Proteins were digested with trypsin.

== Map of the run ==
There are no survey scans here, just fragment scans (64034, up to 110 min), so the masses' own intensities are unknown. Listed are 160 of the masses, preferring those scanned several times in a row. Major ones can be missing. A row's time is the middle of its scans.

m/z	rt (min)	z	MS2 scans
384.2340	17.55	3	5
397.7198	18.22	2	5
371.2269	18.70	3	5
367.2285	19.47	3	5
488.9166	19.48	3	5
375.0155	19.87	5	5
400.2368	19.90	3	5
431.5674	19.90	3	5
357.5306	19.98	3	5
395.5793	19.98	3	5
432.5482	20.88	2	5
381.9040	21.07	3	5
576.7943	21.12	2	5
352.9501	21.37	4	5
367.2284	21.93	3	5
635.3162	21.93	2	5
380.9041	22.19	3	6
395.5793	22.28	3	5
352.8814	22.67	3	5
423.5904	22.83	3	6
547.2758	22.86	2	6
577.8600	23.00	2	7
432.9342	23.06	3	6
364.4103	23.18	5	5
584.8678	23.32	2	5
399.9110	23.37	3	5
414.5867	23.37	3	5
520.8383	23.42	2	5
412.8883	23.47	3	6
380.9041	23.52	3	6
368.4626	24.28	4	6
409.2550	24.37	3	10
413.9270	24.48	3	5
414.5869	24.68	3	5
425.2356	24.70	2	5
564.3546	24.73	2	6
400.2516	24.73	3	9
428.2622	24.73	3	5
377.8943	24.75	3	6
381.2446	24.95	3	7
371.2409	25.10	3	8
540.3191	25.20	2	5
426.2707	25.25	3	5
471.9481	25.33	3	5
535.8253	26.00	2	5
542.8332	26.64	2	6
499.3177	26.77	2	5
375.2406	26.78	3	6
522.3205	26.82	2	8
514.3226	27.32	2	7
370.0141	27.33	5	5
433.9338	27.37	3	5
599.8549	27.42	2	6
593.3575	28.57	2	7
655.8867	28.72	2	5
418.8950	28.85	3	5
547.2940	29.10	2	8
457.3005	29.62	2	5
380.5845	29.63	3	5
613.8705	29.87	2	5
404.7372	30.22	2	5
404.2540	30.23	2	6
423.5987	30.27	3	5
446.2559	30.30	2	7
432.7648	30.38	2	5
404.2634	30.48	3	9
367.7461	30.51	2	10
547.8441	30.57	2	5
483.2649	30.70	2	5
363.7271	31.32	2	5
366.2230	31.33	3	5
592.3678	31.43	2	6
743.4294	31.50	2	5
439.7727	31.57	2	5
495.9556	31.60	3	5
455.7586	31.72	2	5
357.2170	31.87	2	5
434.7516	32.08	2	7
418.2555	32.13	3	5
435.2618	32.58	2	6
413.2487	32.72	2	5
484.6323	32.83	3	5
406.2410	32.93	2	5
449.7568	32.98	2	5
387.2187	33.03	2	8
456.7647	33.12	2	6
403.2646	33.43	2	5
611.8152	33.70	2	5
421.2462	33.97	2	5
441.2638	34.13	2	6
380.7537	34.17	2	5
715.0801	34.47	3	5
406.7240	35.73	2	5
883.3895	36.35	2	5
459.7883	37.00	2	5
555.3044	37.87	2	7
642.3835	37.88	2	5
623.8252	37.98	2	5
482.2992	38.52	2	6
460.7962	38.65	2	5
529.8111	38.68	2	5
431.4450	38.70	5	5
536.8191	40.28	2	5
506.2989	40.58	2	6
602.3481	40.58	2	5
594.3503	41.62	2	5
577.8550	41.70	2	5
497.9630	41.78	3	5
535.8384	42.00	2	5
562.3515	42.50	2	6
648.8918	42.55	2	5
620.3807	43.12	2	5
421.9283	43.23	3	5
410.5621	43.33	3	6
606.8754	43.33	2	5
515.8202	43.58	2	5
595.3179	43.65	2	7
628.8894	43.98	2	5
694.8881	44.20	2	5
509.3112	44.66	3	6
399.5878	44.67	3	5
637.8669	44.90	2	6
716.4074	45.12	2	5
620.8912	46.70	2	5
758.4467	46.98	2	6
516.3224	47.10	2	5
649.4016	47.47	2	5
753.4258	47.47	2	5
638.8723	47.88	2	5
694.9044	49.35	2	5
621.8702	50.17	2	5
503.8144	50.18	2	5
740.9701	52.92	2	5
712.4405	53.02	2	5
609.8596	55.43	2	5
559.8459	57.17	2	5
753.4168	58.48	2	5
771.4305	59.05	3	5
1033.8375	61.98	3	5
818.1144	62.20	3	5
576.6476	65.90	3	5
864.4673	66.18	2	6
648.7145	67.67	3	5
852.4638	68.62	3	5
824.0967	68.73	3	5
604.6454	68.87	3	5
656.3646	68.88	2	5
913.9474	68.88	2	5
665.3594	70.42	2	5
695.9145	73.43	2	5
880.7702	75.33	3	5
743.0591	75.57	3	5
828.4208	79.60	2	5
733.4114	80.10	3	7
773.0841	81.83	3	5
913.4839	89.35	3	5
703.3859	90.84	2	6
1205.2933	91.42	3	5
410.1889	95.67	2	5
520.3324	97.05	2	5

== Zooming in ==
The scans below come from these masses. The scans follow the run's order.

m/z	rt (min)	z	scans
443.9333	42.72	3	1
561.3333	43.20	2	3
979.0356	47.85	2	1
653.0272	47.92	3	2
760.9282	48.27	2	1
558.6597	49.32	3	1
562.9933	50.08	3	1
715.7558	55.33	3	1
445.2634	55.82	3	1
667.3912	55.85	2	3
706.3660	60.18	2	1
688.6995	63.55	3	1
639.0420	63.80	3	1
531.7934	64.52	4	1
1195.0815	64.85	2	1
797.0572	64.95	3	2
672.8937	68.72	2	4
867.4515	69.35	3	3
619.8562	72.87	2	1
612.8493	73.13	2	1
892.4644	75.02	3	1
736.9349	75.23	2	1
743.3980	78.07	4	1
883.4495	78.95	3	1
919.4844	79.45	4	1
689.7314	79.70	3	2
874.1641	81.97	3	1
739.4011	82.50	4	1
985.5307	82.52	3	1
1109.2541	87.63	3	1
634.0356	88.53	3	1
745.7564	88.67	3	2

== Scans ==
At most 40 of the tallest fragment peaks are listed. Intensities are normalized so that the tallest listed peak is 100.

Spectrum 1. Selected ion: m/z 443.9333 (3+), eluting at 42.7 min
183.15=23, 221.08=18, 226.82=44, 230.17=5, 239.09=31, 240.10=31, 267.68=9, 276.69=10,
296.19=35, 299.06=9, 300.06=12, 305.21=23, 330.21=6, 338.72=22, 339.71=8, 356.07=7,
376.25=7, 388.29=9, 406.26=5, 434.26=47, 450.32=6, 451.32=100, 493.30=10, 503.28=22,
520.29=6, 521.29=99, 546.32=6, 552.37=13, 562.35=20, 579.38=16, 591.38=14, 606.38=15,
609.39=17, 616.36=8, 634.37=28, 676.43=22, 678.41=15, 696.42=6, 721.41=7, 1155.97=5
Proposed peptide: [TMTpro]-ESLSGTK[TMTpro]
Match probability: 99%
Labelled peaks:
mz,ion
267.68,y2-H2O++
276.69,y2++
296.19,y3-H2O++
305.21,tag ion
339.71,y4-H2O++
406.26,a1
434.26,b1
451.32,y1
493.30,a2
503.28,b2-H2O
521.29,b2
552.37,y2
591.38,y3-H2O
606.38,a3
609.39,y3
616.36,b3-H2O
634.37,b3
678.41,y4-H2O
696.42,y4
721.41,b4

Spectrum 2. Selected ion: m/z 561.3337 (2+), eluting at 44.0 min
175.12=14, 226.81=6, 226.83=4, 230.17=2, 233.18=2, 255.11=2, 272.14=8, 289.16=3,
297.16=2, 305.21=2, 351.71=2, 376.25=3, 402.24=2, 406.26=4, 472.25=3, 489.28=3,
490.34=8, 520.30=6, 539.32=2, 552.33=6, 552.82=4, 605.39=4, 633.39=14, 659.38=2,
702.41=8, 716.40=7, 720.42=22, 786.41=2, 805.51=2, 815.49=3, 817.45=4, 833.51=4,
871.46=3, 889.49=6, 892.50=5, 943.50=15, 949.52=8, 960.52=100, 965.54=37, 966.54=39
Proposed peptide: [TMTpro]-TGGLSINR
Match probability: 95%
Labelled peaks:
mz,ion
175.12,y1
272.14,y2-NH3
289.16,y2
305.21,tag ion
402.24,y3
406.26,b1
472.25,y4-NH3
489.28,y4
520.30,b3
552.33,precursor-H2O++
552.82,precursor-NH3++
605.39,a4
633.39,b4
659.38,y6
702.41,b5-H2O
716.40,y7
720.42,b5
805.51,a6
815.49,b6-H2O
833.51,b6

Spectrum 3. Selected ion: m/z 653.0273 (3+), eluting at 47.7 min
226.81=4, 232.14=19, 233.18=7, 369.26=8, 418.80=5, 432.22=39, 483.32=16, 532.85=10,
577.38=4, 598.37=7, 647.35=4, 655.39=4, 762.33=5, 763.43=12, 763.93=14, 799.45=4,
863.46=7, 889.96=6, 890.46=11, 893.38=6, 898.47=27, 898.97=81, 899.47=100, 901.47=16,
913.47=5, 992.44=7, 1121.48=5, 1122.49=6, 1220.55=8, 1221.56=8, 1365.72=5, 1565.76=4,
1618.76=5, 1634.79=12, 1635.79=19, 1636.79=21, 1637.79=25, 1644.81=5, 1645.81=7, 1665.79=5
Proposed peptide: [TMTpro]-K[TMTpro]VEVMNTDAEGR
Match probability: 99%
Labelled peaks:
mz,ion
232.14,y2
369.26,b1++
418.80,b2++
432.22,y4
483.32,b3++
532.85,b4++
598.37,b5++
647.35,precursor-NH3+++
655.39,b6++
762.33,y7
763.43,b8++
763.93,b8++ 13C
893.38,y8
992.44,y9
1121.48,y10
1122.49,y10 13C
1220.55,y11
1221.56,y11 13C

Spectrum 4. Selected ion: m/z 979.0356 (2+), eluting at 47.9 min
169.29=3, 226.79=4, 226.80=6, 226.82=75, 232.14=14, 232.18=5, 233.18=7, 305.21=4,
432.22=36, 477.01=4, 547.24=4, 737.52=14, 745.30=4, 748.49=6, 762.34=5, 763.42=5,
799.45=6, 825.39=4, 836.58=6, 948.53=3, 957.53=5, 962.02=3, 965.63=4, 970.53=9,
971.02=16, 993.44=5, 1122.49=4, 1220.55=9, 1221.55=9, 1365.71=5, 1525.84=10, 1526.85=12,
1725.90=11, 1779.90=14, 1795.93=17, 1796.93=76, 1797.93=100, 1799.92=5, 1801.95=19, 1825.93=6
Same neutral mass as scan 3, at another charge and at about the same time. Recurring here: that scan's b8++, y2, y4, y7 and y11.
Proposed peptide: [TMTpro]-K[TMTpro]VEVMNTDAEGR
Match probability: 99%
Labelled peaks:
mz,ion
232.14,y2
305.21,tag ion
432.22,y4
547.24,y5
737.52,b1
745.30,y7-NH3
762.34,y7
763.42,b8++
836.58,b2
965.63,b3
970.53,precursor-NH3++
971.02,precursor-NH3++ 13C
1220.55,y11
1221.55,y11 13C
1525.84,b8
1526.85,b8 13C
1725.90,b10

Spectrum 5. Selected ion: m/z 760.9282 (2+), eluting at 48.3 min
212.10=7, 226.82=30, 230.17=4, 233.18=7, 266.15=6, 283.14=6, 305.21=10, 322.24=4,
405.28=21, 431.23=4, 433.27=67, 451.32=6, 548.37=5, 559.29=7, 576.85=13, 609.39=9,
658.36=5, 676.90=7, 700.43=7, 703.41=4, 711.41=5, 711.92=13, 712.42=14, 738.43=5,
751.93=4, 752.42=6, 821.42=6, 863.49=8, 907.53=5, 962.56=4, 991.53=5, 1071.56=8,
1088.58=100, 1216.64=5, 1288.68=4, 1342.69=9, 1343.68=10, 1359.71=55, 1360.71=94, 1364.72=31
Proposed peptide: [TMTpro]-QPGLYVGQQAR
Match probability: 99%
Labelled peaks:
mz,ion
305.21,tag ion
405.28,a1
431.23,internal PGLY
433.27,b1
559.29,y5
658.36,y6
700.43,b4
751.93,precursor-H2O++
752.42,precursor-NH3++
821.42,y7
863.49,b5
962.56,b6
991.53,y9
1071.56,y10-NH3
1088.58,y10

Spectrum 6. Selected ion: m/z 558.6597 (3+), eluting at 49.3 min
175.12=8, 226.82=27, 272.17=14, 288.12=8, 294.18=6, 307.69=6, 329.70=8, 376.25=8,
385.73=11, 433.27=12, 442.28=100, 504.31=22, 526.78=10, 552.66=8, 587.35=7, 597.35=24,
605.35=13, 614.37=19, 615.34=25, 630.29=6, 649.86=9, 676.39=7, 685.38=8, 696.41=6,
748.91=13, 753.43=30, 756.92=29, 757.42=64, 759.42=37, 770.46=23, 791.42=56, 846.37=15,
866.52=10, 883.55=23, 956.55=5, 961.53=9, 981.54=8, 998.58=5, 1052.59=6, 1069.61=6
Proposed peptide: [TMTpro]-AGATADLGVSVRPR
Match probability: 99%
Labelled peaks:
mz,ion
175.12,y1
272.17,y2
288.12,internal TAD
307.69,y5++
376.25,b1
385.73,y7++
433.27,b2
442.28,y8++
504.31,b3
552.66,precursor-H2O+++
587.35,b4-H2O
597.35,y5-NH3
605.35,b4
614.37,y5
649.86,y13++
676.39,b5
696.41,y6-NH3
753.43,y7-NH3
770.46,y7
791.42,b6
866.52,y8-NH3
883.55,y8
961.53,b8
981.54,y9-NH3
998.58,y9
1052.59,y10-NH3
1069.61,y10

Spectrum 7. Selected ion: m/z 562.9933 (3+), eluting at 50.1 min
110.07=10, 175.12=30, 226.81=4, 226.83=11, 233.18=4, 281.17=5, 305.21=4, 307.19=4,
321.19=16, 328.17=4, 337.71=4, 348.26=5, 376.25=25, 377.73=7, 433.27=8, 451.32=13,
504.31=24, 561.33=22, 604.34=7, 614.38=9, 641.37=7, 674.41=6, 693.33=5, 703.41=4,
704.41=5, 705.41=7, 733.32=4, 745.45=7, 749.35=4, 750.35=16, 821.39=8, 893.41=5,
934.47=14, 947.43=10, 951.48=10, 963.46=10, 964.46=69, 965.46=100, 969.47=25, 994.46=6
Proposed peptide: [TMTpro]-QQLAAEQYK[TMTpro]
Match probability: 90%
Labelled peaks:
mz,ion
305.21,tag ion
433.27,b1
451.32,y1
561.33,b2
614.38,y2
674.41,b3
745.45,b4

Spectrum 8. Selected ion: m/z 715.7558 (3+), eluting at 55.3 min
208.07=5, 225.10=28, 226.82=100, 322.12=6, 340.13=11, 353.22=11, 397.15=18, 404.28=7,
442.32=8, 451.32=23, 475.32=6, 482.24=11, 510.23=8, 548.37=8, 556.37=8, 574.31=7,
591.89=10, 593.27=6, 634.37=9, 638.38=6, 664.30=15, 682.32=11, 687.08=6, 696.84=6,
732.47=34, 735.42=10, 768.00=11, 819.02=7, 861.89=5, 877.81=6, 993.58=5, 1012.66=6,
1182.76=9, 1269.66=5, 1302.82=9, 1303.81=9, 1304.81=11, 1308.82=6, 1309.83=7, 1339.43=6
Proposed peptide: SHDGLTAPAIAVEK[TMTpro]K[TMTpro]
Match probability: 99%
Labelled peaks:
mz,ion
225.10,b2
322.12,b3-H2O
340.13,b3
353.22,internal APAI
397.15,b4
442.32,y2++
451.32,y1
482.24,a5
510.23,b5
556.37,y4++
591.89,y5++
593.27,b6-H2O
664.30,b7-H2O
682.32,b7
732.47,y8++
768.00,y9++
1012.66,y3
1182.76,y5

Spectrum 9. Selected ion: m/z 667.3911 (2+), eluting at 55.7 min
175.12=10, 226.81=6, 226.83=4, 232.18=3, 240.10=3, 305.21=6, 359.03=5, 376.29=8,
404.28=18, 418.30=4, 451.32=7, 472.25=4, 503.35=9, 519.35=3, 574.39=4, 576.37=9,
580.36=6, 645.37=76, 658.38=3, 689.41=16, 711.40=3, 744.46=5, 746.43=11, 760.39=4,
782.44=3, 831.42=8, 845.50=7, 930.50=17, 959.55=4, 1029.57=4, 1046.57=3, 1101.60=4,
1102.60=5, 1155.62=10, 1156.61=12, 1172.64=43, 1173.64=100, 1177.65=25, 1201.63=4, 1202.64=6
Proposed peptide: [TMTpro]-VVADGVNSLR
Match probability: 99%
Labelled peaks:
mz,ion
175.12,y1
305.21,tag ion
376.29,a1
404.28,b1
472.25,y4-NH3
503.35,b2
574.39,b3
645.37,y6
658.38,precursor-H2O++
689.41,b4
746.43,b5
760.39,y7
831.42,y8
845.50,b6
930.50,y9
959.55,b7
1046.57,b8
Probably mixed in: [TMTpro]-LTGPASEQQAMEK[TMTpro]/3 at m/z 666.70, with y1 451.32, b2 519.35, b3 576.37, y2 580.36, y3 711.40, b5 744.46, y4 782.44

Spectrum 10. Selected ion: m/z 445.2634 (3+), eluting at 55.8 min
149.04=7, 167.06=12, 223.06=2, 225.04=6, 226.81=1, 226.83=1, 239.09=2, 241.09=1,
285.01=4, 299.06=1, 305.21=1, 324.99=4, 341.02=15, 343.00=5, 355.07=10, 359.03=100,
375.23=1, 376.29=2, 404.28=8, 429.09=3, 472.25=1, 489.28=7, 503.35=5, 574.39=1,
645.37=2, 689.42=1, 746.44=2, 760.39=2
The same neutral mass as scan 9, in a different charge state and at about the same time. The peaks in common include scan 9's b1, b2, b3, b4, b5, y6 and y7.
Proposed peptide: [TMTpro]-VVADGVNSLR
Match probability: 99%
Labelled peaks:
mz,ion
305.21,tag ion
375.23,y3
376.29,a1
404.28,b1
472.25,y4-NH3
489.28,y4
503.35,b2
574.39,b3
645.37,y6
689.42,b4
746.44,b5
760.39,y7

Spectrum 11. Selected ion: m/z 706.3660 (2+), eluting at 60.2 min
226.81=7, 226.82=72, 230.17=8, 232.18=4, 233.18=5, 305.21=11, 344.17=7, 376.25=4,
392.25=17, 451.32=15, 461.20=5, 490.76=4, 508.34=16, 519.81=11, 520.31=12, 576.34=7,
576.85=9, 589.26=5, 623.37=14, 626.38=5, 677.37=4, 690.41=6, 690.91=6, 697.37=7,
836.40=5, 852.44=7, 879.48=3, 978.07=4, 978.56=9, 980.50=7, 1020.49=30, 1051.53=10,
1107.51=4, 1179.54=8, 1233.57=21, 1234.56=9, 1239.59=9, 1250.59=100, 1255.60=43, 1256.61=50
Proposed peptide: [TMTpro]-SPSEFQAWR
Match probability: 98%
Labelled peaks:
mz,ion
305.21,tag ion
344.17,y2-NH3
392.25,b1
697.37,precursor-H2O++
836.40,y6
852.44,b5
980.50,b6
1020.49,y8
1051.53,b7

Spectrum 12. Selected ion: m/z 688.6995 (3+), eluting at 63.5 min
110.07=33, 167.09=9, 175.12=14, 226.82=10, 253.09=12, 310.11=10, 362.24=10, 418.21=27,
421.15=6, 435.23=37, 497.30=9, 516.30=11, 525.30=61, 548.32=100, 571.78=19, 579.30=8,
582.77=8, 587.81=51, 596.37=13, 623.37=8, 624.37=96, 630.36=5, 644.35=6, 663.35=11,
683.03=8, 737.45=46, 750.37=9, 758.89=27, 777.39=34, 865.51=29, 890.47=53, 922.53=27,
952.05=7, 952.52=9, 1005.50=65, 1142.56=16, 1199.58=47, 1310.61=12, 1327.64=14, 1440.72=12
Proposed peptide: [TMTpro]-GYVLQGHDINDLPYR
Match probability: 99%
Labelled peaks:
mz,ion
110.07,immonium H
175.12,y1
253.09,internal HD
310.11,internal GHD
362.24,b1
418.21,y3-NH3
435.23,y3
497.30,a2
525.30,b2
548.32,y4
571.78,y9++
579.30,b8-NH3++
587.81,b8++
596.37,a3
624.37,b3
644.35,b9++
663.35,y5
683.03,precursor-NH3+++
737.45,b4
750.37,b11-NH3++
758.89,b11++
777.39,y6
865.51,b5
890.47,y7
922.53,b6
1005.50,y8
1142.56,y9
1199.58,y10
1310.61,y11-NH3
1327.64,y11
1440.72,y12

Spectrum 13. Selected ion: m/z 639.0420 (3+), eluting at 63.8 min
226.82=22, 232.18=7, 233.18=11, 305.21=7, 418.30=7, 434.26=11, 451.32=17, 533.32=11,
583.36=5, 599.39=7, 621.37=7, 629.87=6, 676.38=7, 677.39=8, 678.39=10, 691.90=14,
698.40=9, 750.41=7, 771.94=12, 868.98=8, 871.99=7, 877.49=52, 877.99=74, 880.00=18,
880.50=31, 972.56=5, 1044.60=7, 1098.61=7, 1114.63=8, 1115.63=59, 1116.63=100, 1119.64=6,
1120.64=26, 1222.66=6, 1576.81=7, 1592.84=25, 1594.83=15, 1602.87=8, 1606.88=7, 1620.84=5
Proposed peptide: [TMTpro]-LDAK[TMTpro]EETFVVR
Match probability: 90%
Labelled peaks:
mz,ion
305.21,tag ion
418.30,b1
533.32,b2
583.36,b5++
621.37,y5
691.90,y9++
698.40,b7++
750.41,y6
771.94,b8++

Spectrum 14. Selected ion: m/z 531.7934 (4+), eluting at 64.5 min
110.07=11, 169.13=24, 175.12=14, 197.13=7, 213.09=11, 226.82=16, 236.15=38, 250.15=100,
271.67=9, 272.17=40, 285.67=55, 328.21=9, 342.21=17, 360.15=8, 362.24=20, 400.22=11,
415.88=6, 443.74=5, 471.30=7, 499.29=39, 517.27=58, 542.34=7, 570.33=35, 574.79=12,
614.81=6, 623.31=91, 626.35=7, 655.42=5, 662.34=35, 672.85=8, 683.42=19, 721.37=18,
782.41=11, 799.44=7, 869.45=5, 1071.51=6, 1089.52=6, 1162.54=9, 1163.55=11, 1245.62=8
Proposed peptide: [TMTpro]-GHALPVPDFSPEEIRR
Match probability: 99%
Labelled peaks:
mz,ion
110.07,immonium H
169.13,internal PV-CO
175.12,y1
197.13,internal PV
213.09,internal PD
250.15,b2++
285.67,b3++
342.21,b4++
360.15,internal PDF
362.24,b1
400.22,y6++
415.88,y10+++
443.74,y7++
471.30,a2
499.29,b2
517.27,y8++
542.34,a3
570.33,b3
574.79,y9++
614.81,y10-NH3++
623.31,y10++
655.42,a4
672.85,y11++
683.42,b4
721.37,y12++
782.41,y6-NH3
799.44,y6
869.45,y7-NH3
1245.62,y10

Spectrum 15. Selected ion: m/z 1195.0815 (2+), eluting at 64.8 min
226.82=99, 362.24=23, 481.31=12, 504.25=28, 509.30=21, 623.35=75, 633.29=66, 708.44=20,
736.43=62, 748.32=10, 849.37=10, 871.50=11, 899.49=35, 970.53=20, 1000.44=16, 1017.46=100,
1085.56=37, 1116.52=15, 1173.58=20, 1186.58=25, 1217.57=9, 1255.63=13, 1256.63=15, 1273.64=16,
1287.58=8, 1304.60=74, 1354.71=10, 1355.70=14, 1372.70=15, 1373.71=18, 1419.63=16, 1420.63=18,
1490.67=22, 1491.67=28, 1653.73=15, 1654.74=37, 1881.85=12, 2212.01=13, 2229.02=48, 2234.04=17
Proposed peptide: [TMTpro]-GFNIYADSTVPATDESQNR
Match probability: 99%
Labelled peaks:
mz,ion
362.24,b1
481.31,a2
504.25,y4
509.30,b2
623.35,b3
633.29,y5
708.44,a4
736.43,b4
748.32,y6
849.37,y7
871.50,a5
899.49,b5
970.53,b6
1000.44,y9-NH3
1017.46,y9
1085.56,b7
1116.52,y10
1186.58,precursor-NH3++
1217.57,y11
1255.63,b9-H2O
1256.63,b9-H2O 13C
1273.64,b9
1287.58,y12-NH3
1304.60,y12
1372.70,b10
1373.71,b10 13C
1419.63,y13
1420.63,y13 13C
1490.67,y14
1491.67,y14 13C
1653.73,y15

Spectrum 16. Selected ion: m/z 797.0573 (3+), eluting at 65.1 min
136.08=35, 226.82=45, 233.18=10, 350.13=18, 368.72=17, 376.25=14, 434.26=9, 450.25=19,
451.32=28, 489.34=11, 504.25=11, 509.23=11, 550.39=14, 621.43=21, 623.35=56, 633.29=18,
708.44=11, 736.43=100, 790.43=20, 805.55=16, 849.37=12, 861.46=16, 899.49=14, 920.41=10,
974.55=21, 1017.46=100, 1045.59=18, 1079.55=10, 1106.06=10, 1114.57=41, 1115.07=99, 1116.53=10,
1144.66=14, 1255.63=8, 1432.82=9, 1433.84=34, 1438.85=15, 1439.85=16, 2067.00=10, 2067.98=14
The same neutral mass as scan 15, in a different charge state and at about the same time. The peaks in common include scan 15's b3, b4, b5, y4, y5, y7, y9 and y10.
Proposed peptide: [TMTpro]-GFNIYADSTVPATDESQNR
Match probability: 99%
Labelled peaks:
mz,ion
136.08,immonium Y
350.13,internal YAD
504.25,y4
509.23,y9++
623.35,b3
633.29,y5
708.44,a4
736.43,b4
849.37,y7
899.49,b5
920.41,y8
1017.46,y9
1116.53,y10
1255.63,b9-H2O
Probably mixed in: [TMTpro]-ALGEDAIAVK[TMTpro]/2 at m/z 797.99, with y1 451.32, b2 489.34, y2 550.39, y3 621.43, b5 790.43, y5 805.55, b6 861.46, b7 974.55, b8 1045.59, b9 1144.66

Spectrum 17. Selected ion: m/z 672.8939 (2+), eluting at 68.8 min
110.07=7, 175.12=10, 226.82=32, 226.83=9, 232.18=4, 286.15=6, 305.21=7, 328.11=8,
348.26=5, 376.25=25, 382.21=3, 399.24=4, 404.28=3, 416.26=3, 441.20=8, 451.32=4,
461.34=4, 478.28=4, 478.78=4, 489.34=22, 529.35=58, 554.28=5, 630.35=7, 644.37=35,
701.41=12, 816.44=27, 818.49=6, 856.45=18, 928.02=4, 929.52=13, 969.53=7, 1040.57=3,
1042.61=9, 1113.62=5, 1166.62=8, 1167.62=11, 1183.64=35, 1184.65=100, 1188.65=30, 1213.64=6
Proposed peptide: [TMTpro]-ALPDDLLQR
Match probability: 99%
Labelled peaks:
mz,ion
175.12,y1
286.15,y2-NH3
305.21,tag ion
328.11,internal PDD
348.26,a1
376.25,b1
399.24,y3-NH3
416.26,y3
441.20,internal LPDD
461.34,a2
489.34,b2
529.35,y4
554.28,internal PDDLL
644.37,y5
701.41,b4
816.44,b5
856.45,y7
929.52,b6
969.53,y8
1042.61,b7

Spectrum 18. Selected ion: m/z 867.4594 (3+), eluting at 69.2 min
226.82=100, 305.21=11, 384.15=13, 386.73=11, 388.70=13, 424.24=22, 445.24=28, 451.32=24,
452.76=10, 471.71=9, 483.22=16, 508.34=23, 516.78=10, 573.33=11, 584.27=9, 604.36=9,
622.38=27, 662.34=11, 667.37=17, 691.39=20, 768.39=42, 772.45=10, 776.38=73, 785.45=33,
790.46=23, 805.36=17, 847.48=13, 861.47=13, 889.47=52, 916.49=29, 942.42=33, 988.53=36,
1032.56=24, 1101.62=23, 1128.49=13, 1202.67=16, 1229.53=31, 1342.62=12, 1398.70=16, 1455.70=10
Proposed peptide: [TMTpro]-GENGNLVITPDGNVMYNGK[TMTpro]
Match probability: 99%
Labelled peaks:
mz,ion
305.21,tag ion
384.15,internal PDGN
451.32,y1
483.22,internal PDGNV
508.34,y2
622.38,y3
662.34,b4
776.38,b5
785.45,y4
861.47,a6
889.47,b6
916.49,y5
988.53,b7
1101.62,b8
1202.67,b9
1398.70,y10
Probably mixed in: [TMTpro]-AVESVGGQLLITADHGNAEQMR/3 at m/z 867.45, with b3 604.36, b4 691.39, b5 790.46, y7 805.36, b6 847.48, y8 942.42, b8 1032.56, y10 1128.49, y11 1229.53, y12 1342.62, y13 1455.70

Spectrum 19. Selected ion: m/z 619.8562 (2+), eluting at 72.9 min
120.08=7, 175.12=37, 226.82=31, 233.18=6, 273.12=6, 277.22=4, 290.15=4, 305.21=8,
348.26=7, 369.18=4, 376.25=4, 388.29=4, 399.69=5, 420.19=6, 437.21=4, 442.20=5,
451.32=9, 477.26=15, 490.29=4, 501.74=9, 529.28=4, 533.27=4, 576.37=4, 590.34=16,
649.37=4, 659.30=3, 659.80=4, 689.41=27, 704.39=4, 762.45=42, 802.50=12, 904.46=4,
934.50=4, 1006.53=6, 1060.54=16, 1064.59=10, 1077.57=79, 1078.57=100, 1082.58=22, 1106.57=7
Proposed peptide: [TMTpro]-GDLVLFDR
Match probability: 99%
Labelled peaks:
mz,ion
120.08,immonium F
175.12,y1
273.12,y2-NH3
290.15,y2
305.21,tag ion
420.19,y3-NH3
437.21,y3
477.26,b2
533.27,y4-NH3
590.34,b3
649.37,y5
689.41,b4
762.45,y6
802.50,b5
1064.59,b7

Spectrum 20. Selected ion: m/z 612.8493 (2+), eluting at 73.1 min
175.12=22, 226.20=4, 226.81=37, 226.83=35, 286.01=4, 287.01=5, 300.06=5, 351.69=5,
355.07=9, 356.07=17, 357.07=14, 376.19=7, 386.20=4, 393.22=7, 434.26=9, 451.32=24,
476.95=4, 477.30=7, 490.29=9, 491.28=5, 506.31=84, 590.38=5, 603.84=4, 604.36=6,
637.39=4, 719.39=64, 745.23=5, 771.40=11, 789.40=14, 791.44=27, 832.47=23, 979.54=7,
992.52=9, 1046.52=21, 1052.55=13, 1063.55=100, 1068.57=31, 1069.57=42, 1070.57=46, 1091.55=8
Proposed peptide: [TMTpro]-EGLDIFAR
Match probability: 75%
Competing matches: [TMTpro]-EGLDLFAR - 25%
Mass alone cannot separate the I and L versions.
Labelled peaks for the first candidate:
mz,ion
175.12,y1
376.19,y3-NH3
393.22,y3
434.26,b1
491.28,b2
506.31,y4
603.84,precursor-H2O++
604.36,b3
719.39,b4
791.44,y7
832.47,b5
979.54,b6

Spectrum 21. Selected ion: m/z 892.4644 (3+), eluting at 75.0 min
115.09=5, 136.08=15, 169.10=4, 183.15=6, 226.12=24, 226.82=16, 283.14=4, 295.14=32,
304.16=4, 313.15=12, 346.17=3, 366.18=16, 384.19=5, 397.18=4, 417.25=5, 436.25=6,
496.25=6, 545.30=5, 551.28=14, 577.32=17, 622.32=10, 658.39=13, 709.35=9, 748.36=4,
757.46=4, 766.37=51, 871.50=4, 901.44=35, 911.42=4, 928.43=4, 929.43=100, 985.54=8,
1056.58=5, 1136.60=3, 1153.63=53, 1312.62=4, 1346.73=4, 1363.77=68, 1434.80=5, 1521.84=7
Proposed peptide: [TMTpro]-MDASGYPQSAPLPANNVLQIER
Match probability: 99%
Labelled peaks:
mz,ion
136.08,immonium Y
169.10,internal AP
226.12,internal PQ
283.14,internal PAN
295.14,internal PQS-H2O
304.16,y2
313.15,internal PQS
384.19,internal PQSA
397.18,internal PANN
417.25,y3
436.25,b1
496.25,internal PANNV
545.30,y4
551.28,b2
577.32,y10++
622.32,b3
658.39,y5
709.35,b4
748.36,b5-H2O
757.46,y6
766.37,b5
871.50,y7
901.44,a6
911.42,b6-H2O
929.43,b6
985.54,y8
1056.58,y9
1136.60,y10-NH3
1153.63,y10
1312.62,b10
1346.73,y12-NH3
1363.77,y12
1434.80,y13
1521.84,y14

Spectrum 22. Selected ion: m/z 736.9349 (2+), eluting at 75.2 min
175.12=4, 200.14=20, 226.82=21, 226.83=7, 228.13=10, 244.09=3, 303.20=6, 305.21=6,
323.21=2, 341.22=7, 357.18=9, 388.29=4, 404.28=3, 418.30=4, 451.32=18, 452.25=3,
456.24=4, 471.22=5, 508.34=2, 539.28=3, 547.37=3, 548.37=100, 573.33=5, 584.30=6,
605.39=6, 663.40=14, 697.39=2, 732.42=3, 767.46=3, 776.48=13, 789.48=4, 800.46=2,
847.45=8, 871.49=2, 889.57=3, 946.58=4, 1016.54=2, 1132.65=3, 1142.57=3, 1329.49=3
Proposed peptide: NLIDAGILDPK[TMTpro]
Match probability: 99%
Labelled peaks:
mz,ion
200.14,a2
228.13,b2
244.09,internal DAG
305.21,tag ion
323.21,b3-H2O
341.22,b3
357.18,internal IDAG
451.32,y1
456.24,b4
548.37,y2
584.30,b6
663.40,y3
697.39,b7
776.48,y4
889.57,y5
946.58,y6
1132.65,y8

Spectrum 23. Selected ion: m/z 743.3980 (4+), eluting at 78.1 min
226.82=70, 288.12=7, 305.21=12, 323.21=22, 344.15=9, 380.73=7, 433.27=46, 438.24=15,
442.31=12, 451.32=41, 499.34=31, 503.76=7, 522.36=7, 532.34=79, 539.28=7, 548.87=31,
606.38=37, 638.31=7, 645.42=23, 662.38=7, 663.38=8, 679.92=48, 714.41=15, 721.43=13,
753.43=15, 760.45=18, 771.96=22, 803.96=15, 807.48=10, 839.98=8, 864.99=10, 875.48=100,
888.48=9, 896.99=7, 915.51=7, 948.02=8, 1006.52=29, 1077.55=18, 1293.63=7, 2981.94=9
Proposed peptide: [TMTpro]-QVIDDMATDATM[Oxidation]FDVNK[TMTpro]K[TMTpro]
Match probability: 99%
Labelled peaks:
mz,ion
288.12,internal ATD
305.21,tag ion
344.15,internal IDD
433.27,b1
442.31,y2++
451.32,y1
499.34,y3++
532.34,b2
548.87,y4++
606.38,y5++
645.42,b3
679.92,y6++
721.43,y7-CH4SO++
753.43,y7++
760.45,b4
771.96,y8-CH4SO++
803.96,y8++
864.99,y10-CH4SO++
875.48,b5
888.48,y10-NH3++
896.99,y10++
1006.52,b6
1077.55,b7
1293.63,b9

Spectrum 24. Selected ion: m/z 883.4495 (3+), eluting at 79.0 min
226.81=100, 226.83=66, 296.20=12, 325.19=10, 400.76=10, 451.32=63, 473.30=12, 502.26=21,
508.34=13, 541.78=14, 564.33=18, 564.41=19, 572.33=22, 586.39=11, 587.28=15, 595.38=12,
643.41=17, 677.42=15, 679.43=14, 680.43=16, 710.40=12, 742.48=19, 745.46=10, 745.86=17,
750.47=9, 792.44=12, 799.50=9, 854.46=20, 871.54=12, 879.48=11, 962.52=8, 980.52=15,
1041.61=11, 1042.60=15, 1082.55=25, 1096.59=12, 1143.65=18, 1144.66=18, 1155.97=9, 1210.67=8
Proposed peptide: [TMTpro]-STAIDSTPLNFDPMGSDSGK[TMTpro]
Match probability: 99%
Labelled peaks:
mz,ion
325.19,internal PLN
451.32,y1
508.34,y2
541.78,y8++
564.33,b3
587.28,internal PLNFD
595.38,y3
677.42,b4
710.40,y4
792.44,b5
854.46,y6
879.48,b6
962.52,b7-H2O
980.52,b7
1082.55,y8

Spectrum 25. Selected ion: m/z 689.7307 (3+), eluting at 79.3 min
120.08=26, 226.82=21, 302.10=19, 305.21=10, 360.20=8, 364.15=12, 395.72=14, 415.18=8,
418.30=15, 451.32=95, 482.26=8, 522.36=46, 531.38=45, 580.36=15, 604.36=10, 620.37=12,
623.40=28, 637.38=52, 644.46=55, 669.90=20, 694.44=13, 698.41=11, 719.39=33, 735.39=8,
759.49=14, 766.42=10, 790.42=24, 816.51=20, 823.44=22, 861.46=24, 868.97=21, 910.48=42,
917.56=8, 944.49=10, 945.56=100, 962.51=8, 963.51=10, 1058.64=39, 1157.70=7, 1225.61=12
Proposed peptide: [TMTpro]-LLIN[Deamidated]GELVSGEGEK[TMTpro]
Match probability: 99%
Labelled peaks:
mz,ion
302.10,internal N[Deamidated]GE
305.21,tag ion
415.18,internal IN[Deamidated]GE
418.30,b1
451.32,y1
531.38,b2
580.36,y2
637.38,y3
644.46,b3
759.49,b4
766.42,y4
816.51,b5
823.44,y5
910.48,y6
917.56,a6
945.56,b6
1058.64,b7
1157.70,b8

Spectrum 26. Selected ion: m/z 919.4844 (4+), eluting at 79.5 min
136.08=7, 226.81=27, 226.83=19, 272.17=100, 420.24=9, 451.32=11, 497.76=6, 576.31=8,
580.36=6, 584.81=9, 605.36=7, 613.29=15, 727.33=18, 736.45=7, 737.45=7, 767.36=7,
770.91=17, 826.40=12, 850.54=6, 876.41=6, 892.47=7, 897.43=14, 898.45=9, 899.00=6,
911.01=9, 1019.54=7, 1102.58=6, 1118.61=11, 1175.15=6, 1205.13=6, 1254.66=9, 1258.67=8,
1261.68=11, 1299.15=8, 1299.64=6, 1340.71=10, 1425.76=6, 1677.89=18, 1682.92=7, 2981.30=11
Proposed peptide: TADGK[TMTpro]DYLVVATTRPETLLGDTGVAVNPEDPR
Match probability: 90%
Labelled peaks:
mz,ion
136.08,immonium Y
272.17,y2
584.81,b8++
605.36,internal DGK[TMTpro]
613.29,y5
727.33,y6
826.40,y7
892.47,b6
897.43,y8
1118.61,b18++
1175.15,b19++

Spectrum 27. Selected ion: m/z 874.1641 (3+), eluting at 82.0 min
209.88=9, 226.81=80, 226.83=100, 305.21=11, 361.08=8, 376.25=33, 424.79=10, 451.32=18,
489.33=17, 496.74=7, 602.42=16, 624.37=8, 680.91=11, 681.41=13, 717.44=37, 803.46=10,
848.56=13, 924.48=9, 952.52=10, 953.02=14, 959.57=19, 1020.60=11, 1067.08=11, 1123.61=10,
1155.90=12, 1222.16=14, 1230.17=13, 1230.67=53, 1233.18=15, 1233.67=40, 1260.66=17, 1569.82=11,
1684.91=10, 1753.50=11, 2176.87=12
Proposed peptide: [TMTpro]-ALIDLEGEDLQVGDK[TMTpro]LGAR
Match probability: 99%
Labelled peaks:
mz,ion
305.21,tag ion
376.25,b1
424.79,y5++
489.33,b2
602.42,b3
624.37,y9++
680.91,y10++
681.41,y10++ 13C
717.44,b4
848.56,y5
952.52,y15++
953.02,y15++ 13C
959.57,b6
1020.60,y7
1260.66,b9

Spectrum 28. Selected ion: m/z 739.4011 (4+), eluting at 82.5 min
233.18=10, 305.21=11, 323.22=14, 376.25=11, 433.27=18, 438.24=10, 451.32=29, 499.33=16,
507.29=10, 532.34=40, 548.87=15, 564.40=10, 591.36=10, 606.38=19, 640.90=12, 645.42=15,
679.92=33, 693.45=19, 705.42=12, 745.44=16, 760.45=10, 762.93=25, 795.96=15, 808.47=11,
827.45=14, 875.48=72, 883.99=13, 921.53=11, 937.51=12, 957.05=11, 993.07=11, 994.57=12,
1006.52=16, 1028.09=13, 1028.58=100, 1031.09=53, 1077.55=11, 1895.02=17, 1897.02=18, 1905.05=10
Compared with scan 23, this peptide measures about 15.99 Da lighter. Recurring here: scan 23's b5, b6, b7, y1, y3++, y4++, y5++ and y6++. Moved by the same mass, divided by the ion's charge: that scan's y7++ to 745.44, y8++ to 795.96.
Proposed peptide: [TMTpro]-QVIDDMATDATMFDVNK[TMTpro]K[TMTpro]
Match probability: 99%
Labelled peaks:
mz,ion
305.21,tag ion
433.27,b1
451.32,y1
499.33,y3++
532.34,b2
548.87,y4++
606.38,y5++
645.42,b3
679.92,y6++
745.44,y7++
760.45,b4
795.96,y8++
875.48,b5
1006.52,b6
1077.55,b7

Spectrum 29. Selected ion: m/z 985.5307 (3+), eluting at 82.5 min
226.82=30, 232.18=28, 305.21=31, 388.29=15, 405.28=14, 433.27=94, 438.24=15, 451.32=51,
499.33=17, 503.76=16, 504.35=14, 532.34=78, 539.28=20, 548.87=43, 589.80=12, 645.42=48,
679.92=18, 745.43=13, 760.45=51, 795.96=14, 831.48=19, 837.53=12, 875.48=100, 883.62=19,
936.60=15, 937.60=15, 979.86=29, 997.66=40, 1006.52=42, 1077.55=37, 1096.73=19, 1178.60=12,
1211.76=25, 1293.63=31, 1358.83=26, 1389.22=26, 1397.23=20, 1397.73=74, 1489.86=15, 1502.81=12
The same neutral mass as scan 28, at another charge and at about the same time. Recurring here: scan 28's b6, b7, y1, y3++, y4++, y6++, y7++ and y8++.
Proposed peptide: [TMTpro]-QVIDDMATDATMFDVNK[TMTpro]K[TMTpro]
Match probability: 99%
Labelled peaks:
mz,ion
305.21,tag ion
405.28,a1
433.27,b1
451.32,y1
499.33,y3++
504.35,a2
532.34,b2
548.87,y4++
645.42,b3
679.92,y6++
745.43,y7++
760.45,b4
795.96,y8++
831.48,y9++
875.48,b5
883.62,y2
979.86,precursor-NH3+++
997.66,y3
1006.52,b6
1077.55,b7
1096.73,y4
1178.60,b8
1211.76,y5
1293.63,b9
1358.83,y6
1489.86,y7

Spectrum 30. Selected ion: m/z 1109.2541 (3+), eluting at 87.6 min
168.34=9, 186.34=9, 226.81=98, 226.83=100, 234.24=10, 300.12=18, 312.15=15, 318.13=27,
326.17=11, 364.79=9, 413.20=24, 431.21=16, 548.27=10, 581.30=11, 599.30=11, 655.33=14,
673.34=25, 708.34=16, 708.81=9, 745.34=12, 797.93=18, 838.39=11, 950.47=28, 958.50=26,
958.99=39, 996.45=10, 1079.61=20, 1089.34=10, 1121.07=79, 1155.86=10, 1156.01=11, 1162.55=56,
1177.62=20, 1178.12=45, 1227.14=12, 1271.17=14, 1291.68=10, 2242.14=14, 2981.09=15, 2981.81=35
Proposed peptide: TDTLLEISVLPLDSYAK[TMTpro]PDIEANYQGR
Match probability: 90%
Labelled peaks:
mz,ion
300.12,b3-H2O
318.13,b3
326.17,internal PLD
413.20,b4-H2O
431.21,b4
655.33,b6-H2O
673.34,b6
708.34,y6
797.93,y11++
950.47,y8
958.50,y14++
958.99,y14++ 13C
1121.07,y17++
1162.55,y10
1177.62,y18++
1178.12,y18++ 13C
1227.14,y19++

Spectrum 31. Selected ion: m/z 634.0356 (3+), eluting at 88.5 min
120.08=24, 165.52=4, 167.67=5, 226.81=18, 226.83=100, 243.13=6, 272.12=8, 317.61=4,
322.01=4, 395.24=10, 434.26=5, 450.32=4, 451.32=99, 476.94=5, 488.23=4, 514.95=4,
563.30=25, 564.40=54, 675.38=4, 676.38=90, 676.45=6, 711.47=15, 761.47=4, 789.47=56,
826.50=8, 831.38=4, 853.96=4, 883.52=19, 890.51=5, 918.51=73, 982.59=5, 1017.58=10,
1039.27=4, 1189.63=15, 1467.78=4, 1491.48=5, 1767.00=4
Proposed peptide: [TMTpro]-EQ[Deamidated]LLEVGDFLK[TMTpro]
Match probability: 99%
Labelled peaks:
mz,ion
120.08,immonium F
243.13,internal Q[Deamidated]L
272.12,internal VGD
434.26,b1
451.32,y1
563.30,b2
564.40,y2
676.38,b3
711.47,y3
761.47,a4
789.47,b4
826.50,y4
883.52,y5
890.51,a5
918.51,b5
982.59,y6
1017.58,b6
1189.63,b8

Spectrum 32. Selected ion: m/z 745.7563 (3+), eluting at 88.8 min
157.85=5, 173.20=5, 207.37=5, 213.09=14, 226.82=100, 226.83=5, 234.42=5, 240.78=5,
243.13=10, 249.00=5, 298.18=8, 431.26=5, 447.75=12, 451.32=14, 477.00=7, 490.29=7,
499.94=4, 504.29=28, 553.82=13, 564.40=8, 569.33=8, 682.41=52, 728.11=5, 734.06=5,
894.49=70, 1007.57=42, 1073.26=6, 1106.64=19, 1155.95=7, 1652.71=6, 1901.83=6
Proposed peptide: not identified

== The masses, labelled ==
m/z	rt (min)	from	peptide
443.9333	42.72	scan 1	[TMTpro]-ESLSGTK[TMTpro]
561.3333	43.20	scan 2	[TMTpro]-TGGLSINR
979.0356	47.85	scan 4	[TMTpro]-K[TMTpro]VEVMNTDAEGR
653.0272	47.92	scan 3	[TMTpro]-K[TMTpro]VEVMNTDAEGR
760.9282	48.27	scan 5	[TMTpro]-QPGLYVGQQAR
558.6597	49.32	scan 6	[TMTpro]-AGATADLGVSVRPR
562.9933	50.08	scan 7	[TMTpro]-QQLAAEQYK[TMTpro]
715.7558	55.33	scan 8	SHDGLTAPAIAVEK[TMTpro]K[TMTpro]
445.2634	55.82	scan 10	[TMTpro]-VVADGVNSLR
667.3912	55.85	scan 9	[TMTpro]-VVADGVNSLR
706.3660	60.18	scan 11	[TMTpro]-SPSEFQAWR
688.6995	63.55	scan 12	[TMTpro]-GYVLQGHDINDLPYR
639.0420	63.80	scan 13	[TMTpro]-LDAK[TMTpro]EETFVVR
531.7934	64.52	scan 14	[TMTpro]-GHALPVPDFSPEEIRR
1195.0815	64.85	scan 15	[TMTpro]-GFNIYADSTVPATDESQNR
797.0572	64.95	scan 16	[TMTpro]-GFNIYADSTVPATDESQNR
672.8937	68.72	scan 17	[TMTpro]-ALPDDLLQR
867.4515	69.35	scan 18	[TMTpro]-GENGNLVITPDGNVMYNGK[TMTpro]
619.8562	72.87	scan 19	[TMTpro]-GDLVLFDR
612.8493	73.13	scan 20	[TMTpro]-EGLDIFAR (I or L uncertain)
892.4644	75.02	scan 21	[TMTpro]-MDASGYPQSAPLPANNVLQIER
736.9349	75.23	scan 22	NLIDAGILDPK[TMTpro]
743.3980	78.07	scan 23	[TMTpro]-QVIDDMATDATM[Oxidation]FDVNK[TMTpro]K[TMTpro]
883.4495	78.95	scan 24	[TMTpro]-STAIDSTPLNFDPMGSDSGK[TMTpro]
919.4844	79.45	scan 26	TADGK[TMTpro]DYLVVATTRPETLLGDTGVAVNPEDPR
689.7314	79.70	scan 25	[TMTpro]-LLIN[Deamidated]GELVSGEGEK[TMTpro]
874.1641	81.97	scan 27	[TMTpro]-ALIDLEGEDLQVGDK[TMTpro]LGAR
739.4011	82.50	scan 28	[TMTpro]-QVIDDMATDATMFDVNK[TMTpro]K[TMTpro]
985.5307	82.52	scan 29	[TMTpro]-QVIDDMATDATMFDVNK[TMTpro]K[TMTpro]
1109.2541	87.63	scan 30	TDTLLEISVLPLDSYAK[TMTpro]PDIEANYQGR
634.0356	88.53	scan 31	[TMTpro]-EQ[Deamidated]LLEVGDFLK[TMTpro]
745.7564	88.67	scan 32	unassigned